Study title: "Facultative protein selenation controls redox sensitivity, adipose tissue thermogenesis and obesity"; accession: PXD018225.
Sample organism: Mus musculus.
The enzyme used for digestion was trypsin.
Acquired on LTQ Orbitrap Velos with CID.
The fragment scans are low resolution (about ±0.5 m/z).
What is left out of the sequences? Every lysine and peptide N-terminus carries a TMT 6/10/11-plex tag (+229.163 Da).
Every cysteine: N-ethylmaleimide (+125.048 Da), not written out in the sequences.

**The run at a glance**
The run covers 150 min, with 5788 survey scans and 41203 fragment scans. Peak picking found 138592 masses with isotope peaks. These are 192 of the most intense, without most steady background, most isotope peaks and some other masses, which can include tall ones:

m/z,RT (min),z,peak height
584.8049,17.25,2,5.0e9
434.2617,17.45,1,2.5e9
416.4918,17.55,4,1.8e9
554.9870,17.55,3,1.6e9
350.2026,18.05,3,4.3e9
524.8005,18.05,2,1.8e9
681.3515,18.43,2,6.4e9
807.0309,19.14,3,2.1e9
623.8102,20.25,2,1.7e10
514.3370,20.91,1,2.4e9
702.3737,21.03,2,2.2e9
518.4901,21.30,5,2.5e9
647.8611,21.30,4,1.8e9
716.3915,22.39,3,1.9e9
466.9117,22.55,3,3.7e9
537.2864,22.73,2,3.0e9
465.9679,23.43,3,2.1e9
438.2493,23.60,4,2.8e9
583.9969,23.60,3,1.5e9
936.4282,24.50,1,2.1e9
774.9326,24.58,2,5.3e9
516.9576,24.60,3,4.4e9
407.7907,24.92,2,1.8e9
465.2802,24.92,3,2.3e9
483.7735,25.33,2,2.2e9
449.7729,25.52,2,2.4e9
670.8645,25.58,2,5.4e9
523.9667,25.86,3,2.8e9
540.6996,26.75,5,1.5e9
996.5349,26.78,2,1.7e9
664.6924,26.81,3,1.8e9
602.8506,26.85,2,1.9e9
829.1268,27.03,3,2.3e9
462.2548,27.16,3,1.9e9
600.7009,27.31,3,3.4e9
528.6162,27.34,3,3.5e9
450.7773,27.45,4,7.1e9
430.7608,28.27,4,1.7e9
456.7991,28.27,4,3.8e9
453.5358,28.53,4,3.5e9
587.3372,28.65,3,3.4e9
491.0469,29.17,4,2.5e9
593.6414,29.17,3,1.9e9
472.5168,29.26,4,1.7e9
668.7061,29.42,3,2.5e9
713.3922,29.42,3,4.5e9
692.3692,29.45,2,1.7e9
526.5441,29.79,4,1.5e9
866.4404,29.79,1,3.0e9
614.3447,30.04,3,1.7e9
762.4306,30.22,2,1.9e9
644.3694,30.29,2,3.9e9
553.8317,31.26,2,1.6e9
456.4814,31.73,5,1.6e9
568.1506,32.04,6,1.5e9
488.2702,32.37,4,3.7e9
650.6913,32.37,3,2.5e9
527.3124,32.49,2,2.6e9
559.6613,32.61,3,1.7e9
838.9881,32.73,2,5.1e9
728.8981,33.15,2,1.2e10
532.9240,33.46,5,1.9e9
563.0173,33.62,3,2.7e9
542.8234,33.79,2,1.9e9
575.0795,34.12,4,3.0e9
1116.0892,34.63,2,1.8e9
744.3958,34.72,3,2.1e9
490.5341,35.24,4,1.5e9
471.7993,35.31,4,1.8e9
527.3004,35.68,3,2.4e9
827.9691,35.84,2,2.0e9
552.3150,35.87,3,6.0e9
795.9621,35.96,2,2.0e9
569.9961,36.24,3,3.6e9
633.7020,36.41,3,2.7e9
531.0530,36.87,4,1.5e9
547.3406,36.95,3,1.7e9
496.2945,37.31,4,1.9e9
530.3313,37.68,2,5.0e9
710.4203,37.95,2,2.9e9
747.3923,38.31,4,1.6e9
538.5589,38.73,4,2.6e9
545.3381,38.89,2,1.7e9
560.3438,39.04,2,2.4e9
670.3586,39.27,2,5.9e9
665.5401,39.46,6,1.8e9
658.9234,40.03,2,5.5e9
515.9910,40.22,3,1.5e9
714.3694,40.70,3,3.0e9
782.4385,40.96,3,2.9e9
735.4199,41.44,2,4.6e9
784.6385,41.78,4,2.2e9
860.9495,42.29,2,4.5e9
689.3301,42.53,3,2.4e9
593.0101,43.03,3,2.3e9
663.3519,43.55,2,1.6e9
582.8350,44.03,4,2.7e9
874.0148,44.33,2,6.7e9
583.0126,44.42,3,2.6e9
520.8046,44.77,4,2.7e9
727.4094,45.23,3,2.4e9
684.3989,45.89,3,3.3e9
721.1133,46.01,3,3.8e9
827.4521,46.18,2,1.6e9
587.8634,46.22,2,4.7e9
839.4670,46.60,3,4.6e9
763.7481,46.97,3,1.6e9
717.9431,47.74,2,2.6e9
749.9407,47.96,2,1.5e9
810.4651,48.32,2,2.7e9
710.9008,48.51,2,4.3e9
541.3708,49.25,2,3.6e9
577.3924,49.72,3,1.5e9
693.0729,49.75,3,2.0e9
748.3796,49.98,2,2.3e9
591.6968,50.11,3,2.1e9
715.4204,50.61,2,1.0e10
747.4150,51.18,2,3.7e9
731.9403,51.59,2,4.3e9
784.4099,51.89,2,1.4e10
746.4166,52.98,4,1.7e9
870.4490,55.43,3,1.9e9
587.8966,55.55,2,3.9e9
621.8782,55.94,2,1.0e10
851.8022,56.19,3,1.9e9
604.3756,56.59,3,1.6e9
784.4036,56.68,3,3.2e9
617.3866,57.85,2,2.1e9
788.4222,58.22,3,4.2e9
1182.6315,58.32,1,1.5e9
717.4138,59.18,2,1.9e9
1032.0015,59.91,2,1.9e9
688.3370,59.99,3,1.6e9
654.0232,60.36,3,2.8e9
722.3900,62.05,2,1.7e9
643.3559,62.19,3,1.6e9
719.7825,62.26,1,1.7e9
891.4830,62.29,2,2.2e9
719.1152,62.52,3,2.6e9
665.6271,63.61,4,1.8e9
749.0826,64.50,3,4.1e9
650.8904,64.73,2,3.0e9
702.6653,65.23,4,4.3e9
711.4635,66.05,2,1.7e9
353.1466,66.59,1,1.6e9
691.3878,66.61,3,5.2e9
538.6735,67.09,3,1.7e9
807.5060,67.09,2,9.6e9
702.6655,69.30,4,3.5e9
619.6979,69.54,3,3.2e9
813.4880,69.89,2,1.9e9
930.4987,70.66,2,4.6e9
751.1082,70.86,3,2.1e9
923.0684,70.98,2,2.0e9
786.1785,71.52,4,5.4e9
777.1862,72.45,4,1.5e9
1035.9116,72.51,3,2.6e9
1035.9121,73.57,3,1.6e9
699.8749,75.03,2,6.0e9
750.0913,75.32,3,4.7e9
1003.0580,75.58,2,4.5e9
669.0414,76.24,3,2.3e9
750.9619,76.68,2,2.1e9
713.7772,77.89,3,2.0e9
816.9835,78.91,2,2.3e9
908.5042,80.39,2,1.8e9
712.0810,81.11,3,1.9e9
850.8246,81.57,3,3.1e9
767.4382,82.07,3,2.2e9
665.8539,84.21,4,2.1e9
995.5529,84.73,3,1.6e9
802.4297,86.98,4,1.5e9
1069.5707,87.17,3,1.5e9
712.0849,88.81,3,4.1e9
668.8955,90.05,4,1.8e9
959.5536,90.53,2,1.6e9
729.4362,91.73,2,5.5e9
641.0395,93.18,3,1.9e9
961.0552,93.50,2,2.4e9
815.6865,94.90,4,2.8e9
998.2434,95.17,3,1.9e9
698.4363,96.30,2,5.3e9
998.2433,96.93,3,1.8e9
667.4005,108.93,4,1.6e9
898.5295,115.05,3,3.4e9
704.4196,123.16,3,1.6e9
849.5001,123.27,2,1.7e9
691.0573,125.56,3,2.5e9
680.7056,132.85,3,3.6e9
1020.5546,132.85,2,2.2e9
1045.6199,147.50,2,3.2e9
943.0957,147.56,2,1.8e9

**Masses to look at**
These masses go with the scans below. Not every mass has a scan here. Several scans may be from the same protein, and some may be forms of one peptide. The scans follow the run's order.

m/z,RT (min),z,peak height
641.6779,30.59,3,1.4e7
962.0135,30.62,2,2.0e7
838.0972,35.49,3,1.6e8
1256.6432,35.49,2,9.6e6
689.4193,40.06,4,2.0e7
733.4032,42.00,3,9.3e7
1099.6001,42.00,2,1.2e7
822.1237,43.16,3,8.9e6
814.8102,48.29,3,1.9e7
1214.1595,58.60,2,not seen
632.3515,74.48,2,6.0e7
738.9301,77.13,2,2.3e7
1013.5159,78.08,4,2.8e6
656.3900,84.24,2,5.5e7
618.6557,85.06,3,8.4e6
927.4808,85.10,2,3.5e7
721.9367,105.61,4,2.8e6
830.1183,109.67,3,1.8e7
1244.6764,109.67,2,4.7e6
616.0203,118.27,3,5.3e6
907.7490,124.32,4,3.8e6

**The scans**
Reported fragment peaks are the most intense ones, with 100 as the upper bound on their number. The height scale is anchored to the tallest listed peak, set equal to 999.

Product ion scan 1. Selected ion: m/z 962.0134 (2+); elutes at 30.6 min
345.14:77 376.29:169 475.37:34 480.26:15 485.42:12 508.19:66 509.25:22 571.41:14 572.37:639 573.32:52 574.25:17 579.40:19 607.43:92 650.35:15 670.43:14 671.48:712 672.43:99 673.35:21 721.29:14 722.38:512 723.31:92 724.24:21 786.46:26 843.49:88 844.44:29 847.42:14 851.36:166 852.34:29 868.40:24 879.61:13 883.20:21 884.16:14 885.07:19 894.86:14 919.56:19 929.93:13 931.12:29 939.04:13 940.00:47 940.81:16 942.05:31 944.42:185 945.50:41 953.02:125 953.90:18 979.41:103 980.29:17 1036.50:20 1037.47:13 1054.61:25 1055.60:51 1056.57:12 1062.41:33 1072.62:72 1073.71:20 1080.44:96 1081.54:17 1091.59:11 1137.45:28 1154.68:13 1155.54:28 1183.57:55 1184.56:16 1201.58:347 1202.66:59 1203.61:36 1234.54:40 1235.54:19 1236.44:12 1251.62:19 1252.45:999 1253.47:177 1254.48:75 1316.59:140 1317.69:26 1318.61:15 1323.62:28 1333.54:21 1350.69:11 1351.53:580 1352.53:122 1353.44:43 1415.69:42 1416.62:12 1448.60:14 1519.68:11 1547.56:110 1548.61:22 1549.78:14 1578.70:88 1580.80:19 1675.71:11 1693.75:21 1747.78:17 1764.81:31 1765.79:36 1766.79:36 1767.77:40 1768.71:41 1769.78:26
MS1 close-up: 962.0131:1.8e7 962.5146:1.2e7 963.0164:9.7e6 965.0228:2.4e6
Ranking:
1) DYVDEQTGDVPVK: 99%
Protein: Syndetin (Vps50, Q8CI71)
Identified fragments: {"b1": 345.14, "y1": 376.29, "y2": 475.37, "b2": 508.19, "b2 13C": 509.25, "y3": 572.37, "y3 13C": 573.32, "b3": 607.43, "y4": 671.48, "y4 13C": 672.43, "b4": 722.38, "b4 13C": 723.31, "y5": 786.46, "y6": 843.49, "y6 13C": 844.44, "b5": 851.36, "b5 13C": 852.34, "y7": 944.42, "y7 13C": 945.50, "precursor-H2O 2+": 953.02, "b6": 979.41, "b6 13C": 980.29, "y8-H2O": 1054.61, "y8-NH3": 1055.60, "y8-NH3 13C": 1056.57, "b7-H2O": 1062.41, "y8": 1072.62, "y8 13C": 1073.71, "b7": 1080.44, "b7 13C": 1081.54, "b8": 1137.45, "y9-H2O": 1183.57, "y9": 1201.58, "y9 13C": 1202.66, "b9-H2O": 1234.54, "b9": 1252.45, "b9 13C": 1253.47, "y10": 1316.59, "y10 13C": 1317.69, "a10": 1323.62, "b10-H2O": 1333.54, "b10": 1351.53, "b10 13C": 1352.53, "y11": 1415.69, "y11 13C": 1416.62, "b11": 1448.60, "b12": 1547.56, "b12 13C": 1548.61, "y12": 1578.70}

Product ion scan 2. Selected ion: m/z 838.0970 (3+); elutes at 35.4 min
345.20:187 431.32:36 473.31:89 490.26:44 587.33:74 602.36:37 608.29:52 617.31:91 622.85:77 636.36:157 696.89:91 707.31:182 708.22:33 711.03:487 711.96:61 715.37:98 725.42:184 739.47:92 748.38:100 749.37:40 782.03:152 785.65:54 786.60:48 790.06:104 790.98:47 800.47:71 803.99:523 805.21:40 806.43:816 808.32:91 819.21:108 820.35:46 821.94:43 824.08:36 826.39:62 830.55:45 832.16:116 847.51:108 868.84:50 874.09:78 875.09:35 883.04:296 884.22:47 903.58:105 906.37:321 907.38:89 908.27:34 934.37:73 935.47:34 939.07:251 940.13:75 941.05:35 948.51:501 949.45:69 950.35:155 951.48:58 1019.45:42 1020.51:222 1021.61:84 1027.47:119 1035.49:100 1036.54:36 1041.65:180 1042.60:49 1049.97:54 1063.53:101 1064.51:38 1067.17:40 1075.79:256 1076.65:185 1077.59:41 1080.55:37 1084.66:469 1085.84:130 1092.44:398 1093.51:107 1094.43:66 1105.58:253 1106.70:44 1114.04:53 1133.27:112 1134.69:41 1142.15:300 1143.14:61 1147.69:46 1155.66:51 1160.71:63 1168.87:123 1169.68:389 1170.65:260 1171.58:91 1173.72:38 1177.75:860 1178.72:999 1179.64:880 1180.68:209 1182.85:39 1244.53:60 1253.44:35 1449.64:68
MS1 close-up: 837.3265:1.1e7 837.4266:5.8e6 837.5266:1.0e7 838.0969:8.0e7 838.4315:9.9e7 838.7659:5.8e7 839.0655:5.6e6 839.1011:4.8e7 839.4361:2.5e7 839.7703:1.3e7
Ranking:
1) DQYAENLKGESAMWQQR: 99%
Protein: Golgin subfamily A member 2 (Golga2, Q921M4)
Identified fragments: {"b1": 345.20, "y3": 431.32, "b2": 473.31, "a3": 608.29, "y4": 617.31, "b3": 636.36, "b4": 707.31, "b4 13C": 708.22, "b8 2+": 711.03, "y10 2+": 725.42, "b9 2+": 739.47, "y5": 748.38, "y5 13C": 749.37, "y11 2+": 782.03, "b10 2+": 803.99, "a5": 808.32, "y6": 819.21, "y6 13C": 820.35, "precursor-H2O 3+": 832.16, "b11 2+": 847.51, "b12 2+": 883.04, "y13 2+": 903.58, "y7": 906.37, "y7 13C": 907.38, "y14 2+": 939.07, "b13 2+": 948.51, "b6": 950.35, "b6 13C": 951.48, "y15 2+": 1020.51, "y8 or a7": 1035.49, "b14 2+": 1041.65, "b7": 1063.53, "b7 13C": 1064.51, "y16 2+": 1084.66, "y9": 1092.44, "y9 13C": 1093.51, "b15 2+": 1105.58, "b16 2+": 1169.68, "y10": 1449.64}

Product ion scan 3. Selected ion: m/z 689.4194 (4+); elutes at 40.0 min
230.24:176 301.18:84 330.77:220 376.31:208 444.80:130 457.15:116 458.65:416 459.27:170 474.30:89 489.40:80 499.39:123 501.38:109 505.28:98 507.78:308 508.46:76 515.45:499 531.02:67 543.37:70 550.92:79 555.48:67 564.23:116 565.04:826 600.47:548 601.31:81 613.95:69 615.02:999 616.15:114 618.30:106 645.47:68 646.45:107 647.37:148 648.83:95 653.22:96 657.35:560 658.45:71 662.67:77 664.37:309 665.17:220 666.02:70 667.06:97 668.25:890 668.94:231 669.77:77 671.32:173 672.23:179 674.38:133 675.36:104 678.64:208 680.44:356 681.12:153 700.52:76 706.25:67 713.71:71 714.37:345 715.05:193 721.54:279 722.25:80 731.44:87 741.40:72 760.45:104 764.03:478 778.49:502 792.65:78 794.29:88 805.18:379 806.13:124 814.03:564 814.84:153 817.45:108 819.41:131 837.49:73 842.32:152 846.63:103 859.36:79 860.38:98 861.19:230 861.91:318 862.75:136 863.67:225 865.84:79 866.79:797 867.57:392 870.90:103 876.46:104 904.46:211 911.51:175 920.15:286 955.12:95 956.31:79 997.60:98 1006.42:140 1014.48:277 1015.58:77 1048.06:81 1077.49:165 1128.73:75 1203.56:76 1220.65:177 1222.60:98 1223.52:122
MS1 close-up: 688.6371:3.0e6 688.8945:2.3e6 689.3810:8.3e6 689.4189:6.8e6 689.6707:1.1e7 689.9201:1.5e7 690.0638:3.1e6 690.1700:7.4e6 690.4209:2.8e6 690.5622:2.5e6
Ranking:
1) LKSELVANNVTLPAGEQRK: 99%
Protein: Lamina-associated polypeptide 2, isoforms alpha/zeta (Tmpo, Q61033)
Identified fragments: {"y3 2+": 330.77, "y1": 376.31, "y6 2+ or b4 2+": 459.27, "y7 2+": 507.78, "b5 2+": 515.45, "b6 2+": 565.04, "b7 2+": 600.47, "y15 3+": 613.95, "y9 2+": 615.02, "y10 2+": 664.37, "b2": 700.52, "b9 2+": 714.37, "y11 2+": 721.54, "b10 2+": 764.03, "y12 2+": 778.49, "y18 3+ or y13-H2O 2+": 805.18, "y13 2+": 814.03, "y5": 846.63, "y14 2+": 863.67, "b12 2+": 870.90, "b14 2+": 955.12, "y7-NH3": 997.60, "y7": 1014.48, "y7 13C": 1015.58, "b16 2+": 1048.06, "b6": 1128.73}

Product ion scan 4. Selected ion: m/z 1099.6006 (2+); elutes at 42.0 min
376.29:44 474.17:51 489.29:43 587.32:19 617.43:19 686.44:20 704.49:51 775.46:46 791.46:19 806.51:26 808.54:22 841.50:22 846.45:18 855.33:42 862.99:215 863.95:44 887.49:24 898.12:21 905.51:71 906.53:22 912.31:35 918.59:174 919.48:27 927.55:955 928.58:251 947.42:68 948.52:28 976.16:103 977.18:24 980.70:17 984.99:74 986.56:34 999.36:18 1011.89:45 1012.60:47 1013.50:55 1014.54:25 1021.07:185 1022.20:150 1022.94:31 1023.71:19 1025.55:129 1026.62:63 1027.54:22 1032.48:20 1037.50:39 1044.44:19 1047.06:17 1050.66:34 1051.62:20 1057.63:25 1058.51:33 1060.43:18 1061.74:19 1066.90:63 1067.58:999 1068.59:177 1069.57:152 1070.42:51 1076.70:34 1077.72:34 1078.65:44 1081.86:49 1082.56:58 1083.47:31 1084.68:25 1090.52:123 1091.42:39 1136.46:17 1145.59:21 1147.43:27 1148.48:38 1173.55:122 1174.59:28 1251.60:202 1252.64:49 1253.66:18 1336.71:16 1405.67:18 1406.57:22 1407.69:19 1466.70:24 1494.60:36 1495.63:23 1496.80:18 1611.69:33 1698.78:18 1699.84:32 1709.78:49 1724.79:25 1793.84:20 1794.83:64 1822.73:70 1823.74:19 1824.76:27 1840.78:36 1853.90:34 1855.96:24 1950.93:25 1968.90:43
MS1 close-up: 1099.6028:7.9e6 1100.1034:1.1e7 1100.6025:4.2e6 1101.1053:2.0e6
Ranking:
1) DELGFRPEYSASQLK: 99%
Protein: Poly [ADP-ribose] polymerase 1 (Parp1, P11103)
Identified fragments: {"y1": 376.29, "b2": 474.17, "y2": 489.29, "y3": 617.43, "y5": 775.46, "y12 2+": 806.51, "y13 2+": 862.99, "y14-H2O 2+": 918.59, "y14 2+": 927.55, "b6": 947.42, "b6 13C": 948.52, "y7": 1025.55, "precursor-H2O 2+": 1090.52, "a8": 1145.59, "b8": 1173.55, "b8 13C": 1174.59, "y9": 1251.60, "y9 13C": 1252.64, "b9": 1336.71, "b10-H2O": 1405.67, "b10-NH3": 1406.57, "a11": 1466.70, "b11": 1494.60, "b11 13C": 1495.63, "b13": 1709.78, "a14": 1794.83, "b14": 1822.73, "b14 13C": 1823.74, "y14": 1853.90}

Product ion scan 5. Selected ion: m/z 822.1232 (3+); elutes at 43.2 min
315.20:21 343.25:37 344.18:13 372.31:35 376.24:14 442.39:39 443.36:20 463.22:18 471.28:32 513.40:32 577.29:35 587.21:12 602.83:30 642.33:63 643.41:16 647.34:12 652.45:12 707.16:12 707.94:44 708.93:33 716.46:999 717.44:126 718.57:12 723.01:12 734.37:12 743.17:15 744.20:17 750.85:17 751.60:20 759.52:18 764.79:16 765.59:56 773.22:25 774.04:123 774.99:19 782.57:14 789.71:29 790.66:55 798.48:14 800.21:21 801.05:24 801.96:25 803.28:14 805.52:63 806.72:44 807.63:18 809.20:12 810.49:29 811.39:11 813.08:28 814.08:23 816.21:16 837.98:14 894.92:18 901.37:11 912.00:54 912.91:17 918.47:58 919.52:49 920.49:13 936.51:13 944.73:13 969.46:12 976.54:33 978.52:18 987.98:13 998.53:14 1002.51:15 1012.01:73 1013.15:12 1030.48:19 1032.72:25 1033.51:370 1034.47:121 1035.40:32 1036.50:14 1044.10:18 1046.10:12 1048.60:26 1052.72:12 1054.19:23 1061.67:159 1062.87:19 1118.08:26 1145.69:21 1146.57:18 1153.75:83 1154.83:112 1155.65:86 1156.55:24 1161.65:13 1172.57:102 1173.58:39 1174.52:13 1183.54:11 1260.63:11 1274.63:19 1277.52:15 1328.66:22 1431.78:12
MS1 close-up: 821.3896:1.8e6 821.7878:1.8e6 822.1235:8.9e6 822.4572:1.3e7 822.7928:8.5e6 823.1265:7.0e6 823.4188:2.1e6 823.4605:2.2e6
Ranking:
1) IVAEYLN[+0.9840]GAVREENVNSK: 99%
Protein: Large ribosomal subunit protein mL43 (Mrpl43, Q99N89)
Identified fragments: {"a1": 315.20, "b1": 343.25, "b2": 442.39, "b3": 513.40, "y3": 577.29, "b4": 642.33, "b4 13C": 643.41, "y11 2+": 716.46, "y12 2+": 774.04, "b5": 805.52, "y14 2+": 912.00, "b6": 918.47, "y15 2+": 976.54, "y16 2+": 1012.01, "b7": 1033.51, "b7 13C": 1034.47, "y7": 1048.60, "y17 2+": 1061.67}

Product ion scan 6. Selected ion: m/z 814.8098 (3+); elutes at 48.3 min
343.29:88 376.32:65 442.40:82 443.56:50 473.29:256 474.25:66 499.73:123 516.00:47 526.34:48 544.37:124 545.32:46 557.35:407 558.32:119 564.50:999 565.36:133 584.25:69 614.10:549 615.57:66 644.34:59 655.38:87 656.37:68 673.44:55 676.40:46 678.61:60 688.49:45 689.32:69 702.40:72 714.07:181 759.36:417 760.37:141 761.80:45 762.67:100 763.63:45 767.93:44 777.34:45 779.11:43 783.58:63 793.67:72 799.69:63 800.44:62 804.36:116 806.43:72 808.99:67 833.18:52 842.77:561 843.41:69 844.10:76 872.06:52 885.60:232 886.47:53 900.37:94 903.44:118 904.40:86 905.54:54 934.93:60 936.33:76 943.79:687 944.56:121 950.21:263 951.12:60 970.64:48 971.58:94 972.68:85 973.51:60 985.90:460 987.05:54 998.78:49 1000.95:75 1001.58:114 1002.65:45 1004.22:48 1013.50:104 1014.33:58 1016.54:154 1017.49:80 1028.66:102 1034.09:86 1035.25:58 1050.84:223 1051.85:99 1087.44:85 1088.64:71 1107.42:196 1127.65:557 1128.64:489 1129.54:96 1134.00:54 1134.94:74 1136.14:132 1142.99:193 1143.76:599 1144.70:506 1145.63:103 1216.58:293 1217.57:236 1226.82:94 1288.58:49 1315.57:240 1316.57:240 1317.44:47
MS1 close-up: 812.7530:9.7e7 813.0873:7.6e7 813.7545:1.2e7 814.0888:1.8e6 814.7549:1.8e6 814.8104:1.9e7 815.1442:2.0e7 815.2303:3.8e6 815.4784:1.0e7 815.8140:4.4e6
Ranking:
1) LVDSDGSLAEVPKEAPK: 99%
Protein: Metalloreductase STEAP3 (Steap3, Q8CI59)
Identified fragments: {"b1": 343.29, "y1": 376.32, "b2": 442.40, "y2": 473.29, "y2 13C": 474.25, "b8-H2O 2+": 499.73, "y3-H2O": 526.34, "y3": 544.37, "y3 13C": 545.32, "b3": 557.35, "b3 13C": 558.32, "y6 2+": 564.50, "y7 2+": 614.10, "b4": 644.34, "y4-H2O": 655.38, "y4": 673.44, "y8 2+": 678.61, "y9 2+": 714.07, "b5": 759.36, "b5 13C": 760.37, "y12 2+": 842.77, "b13 2+": 885.60, "y13 2+": 900.37, "b7": 903.44, "b7 13C": 904.40, "y14 2+": 943.79, "b14 2+": 950.21, "b15 2+": 985.90, "y15 2+": 1000.95, "b8": 1016.54, "b8 13C": 1017.49, "b16 2+": 1034.09, "y16 2+": 1050.84, "b9": 1087.44, "y6": 1127.65, "y6 13C": 1128.64, "b10": 1216.58, "b10 13C": 1217.57, "y7": 1226.82, "b11": 1315.57, "b11 13C": 1316.57}

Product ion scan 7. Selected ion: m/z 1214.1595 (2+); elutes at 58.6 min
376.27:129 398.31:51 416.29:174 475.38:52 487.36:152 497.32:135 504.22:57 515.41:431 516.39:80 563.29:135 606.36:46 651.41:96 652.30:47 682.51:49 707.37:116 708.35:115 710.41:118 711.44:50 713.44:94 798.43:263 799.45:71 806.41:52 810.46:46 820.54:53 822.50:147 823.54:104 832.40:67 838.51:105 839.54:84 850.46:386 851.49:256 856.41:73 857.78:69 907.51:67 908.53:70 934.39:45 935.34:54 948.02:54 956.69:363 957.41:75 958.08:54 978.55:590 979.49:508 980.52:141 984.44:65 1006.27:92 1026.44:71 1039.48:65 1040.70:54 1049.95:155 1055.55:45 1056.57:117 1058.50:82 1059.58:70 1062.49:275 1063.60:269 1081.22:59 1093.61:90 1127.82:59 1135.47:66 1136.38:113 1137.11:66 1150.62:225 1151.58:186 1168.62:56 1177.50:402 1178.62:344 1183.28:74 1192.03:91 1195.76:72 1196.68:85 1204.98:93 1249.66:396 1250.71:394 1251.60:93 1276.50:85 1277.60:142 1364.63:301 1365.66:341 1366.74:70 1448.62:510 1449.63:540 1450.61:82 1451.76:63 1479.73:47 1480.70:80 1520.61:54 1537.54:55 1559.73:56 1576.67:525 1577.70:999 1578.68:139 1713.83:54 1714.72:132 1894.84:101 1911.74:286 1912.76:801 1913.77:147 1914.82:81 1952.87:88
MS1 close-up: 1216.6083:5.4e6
Ranking:
1) VSVPTHPDDVGDASLTMVK at M+1: 99%
Protein: Versican core protein (Vcan, Q62059)
Identified fragments: {"y1": 376.27, "b2-H2O": 398.31, "b2": 416.29, "y2": 475.38, "a3": 487.36, "b3-H2O": 497.32, "b3": 515.41, "b3 13C": 516.39, "y3": 606.36, "y4": 707.37, "b5": 713.44, "y5": 820.54, "a6": 822.50, "b6-H2O": 832.40, "b6": 850.46, "b6 13C": 851.49, "y6": 907.51, "y16 2+": 956.69, "y7": 978.55, "y17 2+": 1006.27, "y18 2+": 1049.95, "b8": 1062.49, "y8": 1093.61, "y9": 1150.62, "y9 13C": 1151.58, "b9": 1177.50, "b9 13C": 1178.62, "y10": 1249.66, "b10": 1276.50, "y11": 1364.63, "b12": 1448.62, "b12 13C": 1449.63, "y12": 1479.73, "y13-NH3": 1559.73, "y13": 1576.67, "y14": 1713.83, "y16-NH3": 1894.84}

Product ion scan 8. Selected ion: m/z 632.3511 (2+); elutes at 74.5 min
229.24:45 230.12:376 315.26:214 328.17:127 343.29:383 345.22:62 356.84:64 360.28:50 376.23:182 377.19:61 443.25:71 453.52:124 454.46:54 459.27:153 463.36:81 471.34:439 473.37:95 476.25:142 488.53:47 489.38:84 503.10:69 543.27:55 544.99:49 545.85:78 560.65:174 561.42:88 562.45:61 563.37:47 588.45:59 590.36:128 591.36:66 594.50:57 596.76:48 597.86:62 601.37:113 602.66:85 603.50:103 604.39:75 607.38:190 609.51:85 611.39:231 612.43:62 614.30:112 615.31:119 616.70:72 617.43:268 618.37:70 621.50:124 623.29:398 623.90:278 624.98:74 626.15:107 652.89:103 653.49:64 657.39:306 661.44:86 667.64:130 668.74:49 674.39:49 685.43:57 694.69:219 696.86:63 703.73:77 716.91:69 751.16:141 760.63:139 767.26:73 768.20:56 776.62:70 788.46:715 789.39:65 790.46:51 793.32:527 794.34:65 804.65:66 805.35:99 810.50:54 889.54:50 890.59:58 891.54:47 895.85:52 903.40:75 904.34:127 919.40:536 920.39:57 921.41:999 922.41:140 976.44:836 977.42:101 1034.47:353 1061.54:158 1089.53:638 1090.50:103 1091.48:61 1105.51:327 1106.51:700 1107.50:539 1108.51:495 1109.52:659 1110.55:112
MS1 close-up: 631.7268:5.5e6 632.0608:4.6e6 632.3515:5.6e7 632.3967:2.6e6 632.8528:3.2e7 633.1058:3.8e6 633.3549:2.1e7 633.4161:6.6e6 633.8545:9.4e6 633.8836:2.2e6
Ranking:
1) LQWMMGLR: 99%
Protein: Peroxisomal membrane protein PEX13 (Pex13, Q9D0K1)
Identified fragments: {"a1": 315.26, "y3-NH3": 328.17, "b1": 343.29, "y3": 345.22, "a2": 443.25, "b2": 471.34, "y4": 476.25, "y5": 607.38, "precursor-H2O 2+": 623.29, "b3": 657.39, "b4": 788.46, "b4 13C": 789.39, "y6": 793.32, "y6 13C": 794.34, "y7-H2O": 903.40, "b5": 919.40, "b5 13C": 920.39, "y7": 921.41, "y7 13C": 922.41, "b6": 976.44, "b6 13C": 977.42, "a7": 1061.54, "b7": 1089.53, "b7 13C": 1090.50}

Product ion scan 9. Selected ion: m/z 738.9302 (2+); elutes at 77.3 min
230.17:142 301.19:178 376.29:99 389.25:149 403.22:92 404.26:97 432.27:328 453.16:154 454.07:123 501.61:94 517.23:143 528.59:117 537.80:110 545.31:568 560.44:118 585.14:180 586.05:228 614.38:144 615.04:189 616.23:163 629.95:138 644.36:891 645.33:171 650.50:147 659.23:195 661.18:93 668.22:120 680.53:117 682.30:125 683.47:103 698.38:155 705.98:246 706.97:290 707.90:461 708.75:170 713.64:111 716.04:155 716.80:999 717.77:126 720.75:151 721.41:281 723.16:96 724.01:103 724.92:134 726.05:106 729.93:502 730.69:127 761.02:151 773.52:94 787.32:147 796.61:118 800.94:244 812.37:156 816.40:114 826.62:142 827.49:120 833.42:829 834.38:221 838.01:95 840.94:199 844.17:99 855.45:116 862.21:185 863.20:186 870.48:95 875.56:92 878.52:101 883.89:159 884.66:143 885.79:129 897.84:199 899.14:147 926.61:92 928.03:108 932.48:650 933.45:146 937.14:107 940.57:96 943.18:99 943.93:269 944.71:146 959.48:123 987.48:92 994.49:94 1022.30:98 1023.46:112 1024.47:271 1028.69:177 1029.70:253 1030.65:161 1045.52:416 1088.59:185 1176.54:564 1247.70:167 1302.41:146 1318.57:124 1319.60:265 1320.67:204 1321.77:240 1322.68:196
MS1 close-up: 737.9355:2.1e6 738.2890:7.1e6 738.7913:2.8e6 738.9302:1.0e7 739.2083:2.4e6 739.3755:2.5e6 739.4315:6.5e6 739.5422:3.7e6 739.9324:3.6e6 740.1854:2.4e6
Ranking:
1) AMIVPAFETLR: 99%
Protein: Xylosyl- and glucuronyltransferase LARGE1 (Large1, Q9Z1M7)
Identified fragments: {"b1": 301.19, "y3": 389.25, "a2": 404.26, "b2": 432.27, "a3": 517.23, "b3": 545.31, "b4": 644.36, "b4 13C": 645.33, "precursor-H2O 2+": 729.93, "b6": 812.37, "y7-NH3": 816.40, "y7": 833.42, "y7 13C": 834.38, "y8": 932.48, "y8 13C": 933.45, "b7": 959.48, "y9": 1045.52, "b8": 1088.59, "y10": 1176.54}

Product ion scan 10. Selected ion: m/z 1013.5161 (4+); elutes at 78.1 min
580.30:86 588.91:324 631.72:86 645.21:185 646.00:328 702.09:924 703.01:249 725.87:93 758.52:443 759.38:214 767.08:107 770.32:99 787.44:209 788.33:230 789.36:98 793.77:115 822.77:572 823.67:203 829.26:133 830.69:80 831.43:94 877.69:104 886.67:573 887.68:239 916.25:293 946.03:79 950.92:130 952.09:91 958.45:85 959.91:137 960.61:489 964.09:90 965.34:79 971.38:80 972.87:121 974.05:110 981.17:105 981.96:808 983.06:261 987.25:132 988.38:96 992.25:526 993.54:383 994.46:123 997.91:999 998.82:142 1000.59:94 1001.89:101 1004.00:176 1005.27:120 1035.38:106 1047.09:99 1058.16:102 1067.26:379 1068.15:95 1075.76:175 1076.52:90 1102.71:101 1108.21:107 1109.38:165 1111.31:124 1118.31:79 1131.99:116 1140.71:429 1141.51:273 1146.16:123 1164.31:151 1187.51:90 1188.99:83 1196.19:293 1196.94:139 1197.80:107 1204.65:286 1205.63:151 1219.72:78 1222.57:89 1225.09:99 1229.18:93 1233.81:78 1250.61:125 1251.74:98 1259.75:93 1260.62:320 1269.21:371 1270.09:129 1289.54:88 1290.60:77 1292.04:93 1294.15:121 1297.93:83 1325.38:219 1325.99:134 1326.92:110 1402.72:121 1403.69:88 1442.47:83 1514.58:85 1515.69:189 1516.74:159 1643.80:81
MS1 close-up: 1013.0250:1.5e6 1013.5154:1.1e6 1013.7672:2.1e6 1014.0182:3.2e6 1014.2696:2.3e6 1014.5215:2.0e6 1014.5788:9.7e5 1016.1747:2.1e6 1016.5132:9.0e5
Ranking:
1) KLEMSELLLQQFSSQSSAAGGNEQLQHAM[+15.9949]EER: 99%
Protein: Golgin subfamily A member 2 (Golga2, Q921M4)
Identified fragments: {"y4": 580.30, "b6 2+": 588.91, "b8 2+": 702.09, "b9 2+": 758.52, "y6": 788.33, "y6 13C": 789.36, "b10 2+": 822.77, "b11 2+": 886.67, "y7 or y17 2+": 916.25, "b4": 960.61, "b14 2+": 1047.09, "y20 2+": 1067.26, "b15 2+": 1111.31, "y30 3+": 1118.31, "y21 2+": 1140.71, "y22 2+": 1204.65, "b18 2+": 1233.81, "b20 2+": 1297.93, "y24 2+": 1325.38, "b8": 1402.72, "b8 13C": 1403.69, "y13": 1514.58}

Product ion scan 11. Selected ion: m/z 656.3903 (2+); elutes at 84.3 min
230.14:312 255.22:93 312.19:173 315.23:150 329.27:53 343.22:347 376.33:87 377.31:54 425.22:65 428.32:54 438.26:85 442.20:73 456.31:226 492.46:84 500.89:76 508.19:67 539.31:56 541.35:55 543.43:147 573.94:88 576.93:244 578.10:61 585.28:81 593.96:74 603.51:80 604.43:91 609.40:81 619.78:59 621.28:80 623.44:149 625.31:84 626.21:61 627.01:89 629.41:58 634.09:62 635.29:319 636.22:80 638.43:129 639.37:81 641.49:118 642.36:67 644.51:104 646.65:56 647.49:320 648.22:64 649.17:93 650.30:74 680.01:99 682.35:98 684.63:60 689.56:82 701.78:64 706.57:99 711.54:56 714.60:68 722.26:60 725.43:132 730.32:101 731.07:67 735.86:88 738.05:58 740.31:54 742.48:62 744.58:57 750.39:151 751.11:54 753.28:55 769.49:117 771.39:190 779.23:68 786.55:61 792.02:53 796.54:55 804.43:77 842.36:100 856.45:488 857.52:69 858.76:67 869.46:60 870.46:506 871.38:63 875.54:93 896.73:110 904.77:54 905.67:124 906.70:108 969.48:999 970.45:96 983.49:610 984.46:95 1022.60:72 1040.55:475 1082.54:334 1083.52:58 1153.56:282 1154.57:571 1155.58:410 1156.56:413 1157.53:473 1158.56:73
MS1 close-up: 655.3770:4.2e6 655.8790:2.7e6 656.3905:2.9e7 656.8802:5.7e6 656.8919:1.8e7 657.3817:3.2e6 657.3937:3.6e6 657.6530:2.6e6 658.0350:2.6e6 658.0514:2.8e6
Ranking:
1) LLSCVLGPR: 99%
Protein: Phosphatidylserine lipase ABHD16A (Abhd16a, Q9Z1Q2)
Identified fragments: {"y3-NH3": 312.19, "a1": 315.23, "y3": 329.27, "b1": 343.22, "y4-NH3": 425.22, "a2": 428.32, "b2-H2O": 438.26, "y4": 442.20, "b2": 456.31, "y5": 541.35, "b3": 543.43, "precursor-H2O 2+": 647.49, "y6": 769.49, "b4": 771.39, "y7": 856.45, "y7 13C": 857.52, "b5": 870.46, "b5 13C": 871.38, "y8": 969.48, "y8 13C": 970.45, "b6": 983.49, "b6 13C": 984.46, "b7-H2O": 1022.60, "b7": 1040.55}

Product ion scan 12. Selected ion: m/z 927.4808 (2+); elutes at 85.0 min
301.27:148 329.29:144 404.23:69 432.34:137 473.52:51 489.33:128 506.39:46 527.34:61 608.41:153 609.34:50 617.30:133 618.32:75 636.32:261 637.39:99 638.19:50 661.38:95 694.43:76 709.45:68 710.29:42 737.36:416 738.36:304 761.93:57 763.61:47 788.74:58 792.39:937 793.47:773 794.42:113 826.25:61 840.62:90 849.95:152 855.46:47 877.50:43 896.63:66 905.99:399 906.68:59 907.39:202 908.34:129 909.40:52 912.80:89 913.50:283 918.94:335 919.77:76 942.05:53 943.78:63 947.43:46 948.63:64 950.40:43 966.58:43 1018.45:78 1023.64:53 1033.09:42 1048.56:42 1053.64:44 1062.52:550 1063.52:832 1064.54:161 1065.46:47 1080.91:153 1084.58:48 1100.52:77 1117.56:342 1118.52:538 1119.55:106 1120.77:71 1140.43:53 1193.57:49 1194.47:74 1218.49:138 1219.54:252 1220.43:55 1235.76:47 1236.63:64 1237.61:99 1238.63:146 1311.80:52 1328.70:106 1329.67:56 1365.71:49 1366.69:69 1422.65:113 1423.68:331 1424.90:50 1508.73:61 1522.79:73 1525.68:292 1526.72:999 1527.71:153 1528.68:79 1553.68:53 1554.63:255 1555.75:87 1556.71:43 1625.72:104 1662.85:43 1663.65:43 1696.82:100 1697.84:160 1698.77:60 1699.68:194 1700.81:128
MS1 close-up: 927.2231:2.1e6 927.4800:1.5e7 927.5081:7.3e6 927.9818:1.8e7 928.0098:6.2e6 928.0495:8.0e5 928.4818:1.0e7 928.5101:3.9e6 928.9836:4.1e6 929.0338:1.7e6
Ranking:
1) AMGFTPLDMGSLASAR: 99%
Protein: Metalloreductase STEAP3 (Steap3, Q8CI59)
Identified fragments: {"b1": 301.27, "b2": 432.34, "b3": 489.33, "a4": 608.41, "b4": 636.32, "b4 13C": 637.39, "y7": 661.38, "a5": 709.45, "b5": 737.36, "y8": 792.39, "y9": 907.39, "y9 13C": 908.34, "precursor-H2O 2+": 918.94, "b7": 947.43, "b8": 1062.52, "y11-NH3": 1100.52, "y11": 1117.56, "b9": 1193.57, "y12": 1218.49, "y13": 1365.71, "y14": 1422.65, "y15": 1553.68}

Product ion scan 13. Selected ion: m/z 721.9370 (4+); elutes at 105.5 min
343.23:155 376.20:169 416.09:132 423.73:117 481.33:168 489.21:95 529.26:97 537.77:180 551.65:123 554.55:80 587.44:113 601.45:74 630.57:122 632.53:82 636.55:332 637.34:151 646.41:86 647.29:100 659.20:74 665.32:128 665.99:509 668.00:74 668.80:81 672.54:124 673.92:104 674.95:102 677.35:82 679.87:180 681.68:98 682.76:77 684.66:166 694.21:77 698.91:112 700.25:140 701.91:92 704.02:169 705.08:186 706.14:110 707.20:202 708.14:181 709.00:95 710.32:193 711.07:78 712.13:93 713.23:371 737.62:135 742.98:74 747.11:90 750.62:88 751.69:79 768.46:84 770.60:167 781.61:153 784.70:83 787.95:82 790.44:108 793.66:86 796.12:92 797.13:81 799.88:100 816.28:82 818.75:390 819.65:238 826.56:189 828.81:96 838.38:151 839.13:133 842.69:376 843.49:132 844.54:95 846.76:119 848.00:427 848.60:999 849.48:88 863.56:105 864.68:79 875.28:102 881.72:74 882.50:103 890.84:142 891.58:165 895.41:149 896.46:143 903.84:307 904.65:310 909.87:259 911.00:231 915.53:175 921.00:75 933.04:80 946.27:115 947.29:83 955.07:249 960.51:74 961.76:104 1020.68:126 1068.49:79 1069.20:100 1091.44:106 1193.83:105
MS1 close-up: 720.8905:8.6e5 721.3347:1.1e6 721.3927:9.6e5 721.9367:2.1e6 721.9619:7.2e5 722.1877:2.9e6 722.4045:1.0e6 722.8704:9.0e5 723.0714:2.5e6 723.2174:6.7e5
Ranking:
1) LPPVLNLQELEEYRDKLK: 99%
Protein: Syndetin (Vps50, Q8CI71)
Identified fragments: {"b1": 343.23, "y1": 376.20, "b4": 636.55, "y13 3+": 713.23, "y9 2+": 826.56, "y3": 846.76, "y17 3+": 848.60, "b6": 863.56, "y11 2+": 955.07, "y4": 961.76}

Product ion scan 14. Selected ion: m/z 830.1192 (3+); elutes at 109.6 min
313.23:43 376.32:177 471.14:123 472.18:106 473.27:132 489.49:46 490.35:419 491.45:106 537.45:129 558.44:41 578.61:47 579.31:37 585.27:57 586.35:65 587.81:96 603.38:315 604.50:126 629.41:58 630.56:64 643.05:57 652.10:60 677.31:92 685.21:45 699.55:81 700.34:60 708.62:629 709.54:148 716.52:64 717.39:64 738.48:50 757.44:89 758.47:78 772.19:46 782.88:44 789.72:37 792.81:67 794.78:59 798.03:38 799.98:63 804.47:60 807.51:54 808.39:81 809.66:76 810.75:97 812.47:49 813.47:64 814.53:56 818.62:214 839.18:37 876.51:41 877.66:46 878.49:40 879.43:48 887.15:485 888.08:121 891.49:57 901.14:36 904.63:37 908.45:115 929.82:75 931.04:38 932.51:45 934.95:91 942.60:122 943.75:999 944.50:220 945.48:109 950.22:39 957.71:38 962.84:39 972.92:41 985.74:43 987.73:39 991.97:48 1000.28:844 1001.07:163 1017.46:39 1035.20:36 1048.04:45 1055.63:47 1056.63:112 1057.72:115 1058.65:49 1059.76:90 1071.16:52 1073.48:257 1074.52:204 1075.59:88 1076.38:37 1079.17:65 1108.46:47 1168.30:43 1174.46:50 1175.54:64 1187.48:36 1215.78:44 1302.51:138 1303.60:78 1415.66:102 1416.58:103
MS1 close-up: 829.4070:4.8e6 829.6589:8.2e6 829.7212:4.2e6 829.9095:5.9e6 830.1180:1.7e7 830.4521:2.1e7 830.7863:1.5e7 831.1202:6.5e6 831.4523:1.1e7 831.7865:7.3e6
Ranking:
1) QLSAQGQMTQLCELINK: 99%
Protein: COP9 signalosome complex subunit 3 (Cops3, O88543)
Identified fragments: {"y1": 376.32, "b2": 471.14, "y2-NH3": 473.27, "y2": 490.35, "y2 13C": 491.45, "b8 2+ or y6 2+": 537.45, "b3": 558.44, "y3-NH3": 586.35, "b9 2+": 587.81, "y3": 603.38, "y3 13C": 604.50, "b4": 629.41, "y9 2+ or b11 2+": 708.62, "y4": 716.52, "b5": 757.44, "b13 2+": 887.15, "b7": 942.60, "b14 2+": 943.75, "b15 2+": 1000.28, "y6 or b8": 1073.48, "b9": 1174.46, "b10": 1302.51, "b10 13C": 1303.60, "b11 or y9": 1415.66}

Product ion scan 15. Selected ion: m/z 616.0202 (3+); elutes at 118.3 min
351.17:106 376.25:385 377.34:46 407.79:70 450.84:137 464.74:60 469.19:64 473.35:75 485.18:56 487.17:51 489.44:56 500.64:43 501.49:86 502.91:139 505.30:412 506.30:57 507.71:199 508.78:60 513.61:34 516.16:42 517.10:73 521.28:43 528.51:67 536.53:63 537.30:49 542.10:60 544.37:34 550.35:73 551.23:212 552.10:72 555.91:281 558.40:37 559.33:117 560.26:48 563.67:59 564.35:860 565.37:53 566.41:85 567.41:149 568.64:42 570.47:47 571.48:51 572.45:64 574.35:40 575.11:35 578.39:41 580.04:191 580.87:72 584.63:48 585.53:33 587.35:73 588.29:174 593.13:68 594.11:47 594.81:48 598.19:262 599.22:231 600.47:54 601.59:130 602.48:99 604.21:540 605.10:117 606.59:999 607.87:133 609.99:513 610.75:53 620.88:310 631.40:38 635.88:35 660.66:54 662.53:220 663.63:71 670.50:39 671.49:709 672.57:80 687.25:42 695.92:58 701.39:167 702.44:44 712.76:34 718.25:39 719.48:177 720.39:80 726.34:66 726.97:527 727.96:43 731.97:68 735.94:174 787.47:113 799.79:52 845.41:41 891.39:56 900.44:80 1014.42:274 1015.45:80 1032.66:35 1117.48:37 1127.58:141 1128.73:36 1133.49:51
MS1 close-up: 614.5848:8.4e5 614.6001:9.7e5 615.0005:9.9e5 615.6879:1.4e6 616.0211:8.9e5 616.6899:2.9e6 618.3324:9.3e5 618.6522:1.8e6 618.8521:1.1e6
Ranking:
1) ESCILNLLTEK: 99%
Protein: Nitric oxide-associated protein 1 (Noa1, Q9JJG9)
Identified fragments: {"y1": 376.25, "y1 13C": 377.34, "b5 2+": 450.84, "y2": 505.30, "y2 13C": 506.30, "b6 2+": 507.71, "b7 2+": 564.35, "y3-H2O": 588.29, "precursor-H2O 3+": 609.99, "b8 2+": 620.88, "b9-H2O 2+": 662.53, "b9 2+": 671.49, "y4-H2O or y9 2+": 701.39, "y4": 719.48, "y4 13C": 720.39, "b10-H2O 2+": 726.97, "b4": 787.47, "b5": 900.44, "b6": 1014.42, "b6 13C": 1015.45, "b7": 1127.58, "b7 13C": 1128.73}

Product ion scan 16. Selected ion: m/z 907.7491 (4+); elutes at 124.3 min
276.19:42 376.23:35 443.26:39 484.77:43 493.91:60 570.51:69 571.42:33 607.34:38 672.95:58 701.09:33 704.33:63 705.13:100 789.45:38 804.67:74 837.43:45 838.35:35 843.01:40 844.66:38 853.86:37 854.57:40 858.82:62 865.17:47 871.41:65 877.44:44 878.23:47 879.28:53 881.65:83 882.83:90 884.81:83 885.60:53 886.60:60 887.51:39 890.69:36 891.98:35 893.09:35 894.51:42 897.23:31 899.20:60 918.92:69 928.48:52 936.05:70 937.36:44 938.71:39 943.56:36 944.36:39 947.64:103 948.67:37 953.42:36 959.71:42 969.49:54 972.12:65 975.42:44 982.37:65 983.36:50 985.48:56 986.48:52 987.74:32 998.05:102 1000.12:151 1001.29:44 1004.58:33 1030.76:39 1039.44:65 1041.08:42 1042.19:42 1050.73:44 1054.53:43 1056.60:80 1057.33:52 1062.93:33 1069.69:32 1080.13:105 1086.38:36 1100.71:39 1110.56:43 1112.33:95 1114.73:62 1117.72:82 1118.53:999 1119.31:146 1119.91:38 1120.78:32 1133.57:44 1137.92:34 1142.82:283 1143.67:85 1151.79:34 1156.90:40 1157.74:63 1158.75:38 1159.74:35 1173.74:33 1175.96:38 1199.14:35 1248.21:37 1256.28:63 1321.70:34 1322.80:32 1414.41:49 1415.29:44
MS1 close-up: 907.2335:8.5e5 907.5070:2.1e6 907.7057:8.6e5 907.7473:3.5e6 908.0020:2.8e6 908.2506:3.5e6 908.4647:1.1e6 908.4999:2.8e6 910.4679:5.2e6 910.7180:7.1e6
Ranking:
1) VLAGPFATMNLGDLGAEVIKVERPGAGDDTR: 99%
Protein: Succinyl-CoA:glutarate CoA-transferase (Sugct, Q7TNE1)
Identified fragments: {"y2": 276.19, "b4": 570.51, "b4 13C": 571.42, "y18 3+": 705.13, "y23 3+": 881.65, "b23 3+": 947.64, "y17 2+": 1000.12, "y18 2+": 1056.60, "b28 3+": 1080.13, "b9": 1117.72, "b29 3+": 1118.53, "y20 2+": 1142.82}

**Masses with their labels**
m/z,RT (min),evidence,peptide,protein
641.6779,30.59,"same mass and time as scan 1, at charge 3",DYVDEQTGDVPVK,Vps50
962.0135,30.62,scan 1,DYVDEQTGDVPVK,Vps50
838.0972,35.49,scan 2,DQYAENLKGESAMWQQR,Golga2
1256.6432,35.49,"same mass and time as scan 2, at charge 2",DQYAENLKGESAMWQQR,Golga2
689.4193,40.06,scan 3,LKSELVANNVTLPAGEQRK,Tmpo
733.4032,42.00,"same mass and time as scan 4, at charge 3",DELGFRPEYSASQLK,Parp1
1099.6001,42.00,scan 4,DELGFRPEYSASQLK,Parp1
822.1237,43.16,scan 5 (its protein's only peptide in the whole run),IVAEYLN[+0.9840]GAVREENVNSK,Mrpl43 (rests on one peptide)
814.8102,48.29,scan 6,LVDSDGSLAEVPKEAPK,Steap3
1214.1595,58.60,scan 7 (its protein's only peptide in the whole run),VSVPTHPDDVGDASLTMVK at M+1,Vcan (rests on one peptide)
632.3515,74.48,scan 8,LQWMMGLR,Pex13
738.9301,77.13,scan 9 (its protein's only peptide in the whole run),AMIVPAFETLR,Large1 (rests on one peptide)
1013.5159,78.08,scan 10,KLEMSELLLQQFSSQSSAAGGNEQLQHAM[+15.9949]EER,Golga2
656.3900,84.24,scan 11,LLSCVLGPR,Abhd16a
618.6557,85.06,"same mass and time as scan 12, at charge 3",AMGFTPLDMGSLASAR,Steap3
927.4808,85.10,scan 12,AMGFTPLDMGSLASAR,Steap3
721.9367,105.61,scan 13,LPPVLNLQELEEYRDKLK,Vps50
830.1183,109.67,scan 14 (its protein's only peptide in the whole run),QLSAQGQMTQLCELINK,Cops3 (rests on one peptide)
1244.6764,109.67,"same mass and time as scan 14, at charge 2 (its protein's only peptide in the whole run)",QLSAQGQMTQLCELINK,Cops3 (rests on one peptide)
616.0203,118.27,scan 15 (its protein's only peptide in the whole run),ESCILNLLTEK,Noa1 (rests on one peptide)
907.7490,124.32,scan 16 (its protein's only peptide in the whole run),VLAGPFATMNLGDLGAEVIKVERPGAGDDTR,Sugct (rests on one peptide)

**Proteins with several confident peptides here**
- Scans 1 and 13: 2 peptides of Syndetin (Vps50, Q8CI71). These scans cover residues 77-94 and 570-582 of its 964 residues.
- Scans 2 and 10: 2 peptides of Golgin subfamily A member 2 (Golga2, Q921M4). These scans cover residues 341-372 and 394-410 of its 999 residues.
- Scans 6 and 12: 2 peptides of Metalloreductase STEAP3 (Steap3, Q8CI59). These scans cover residues 14-30 and 184-199 of its 488 residues.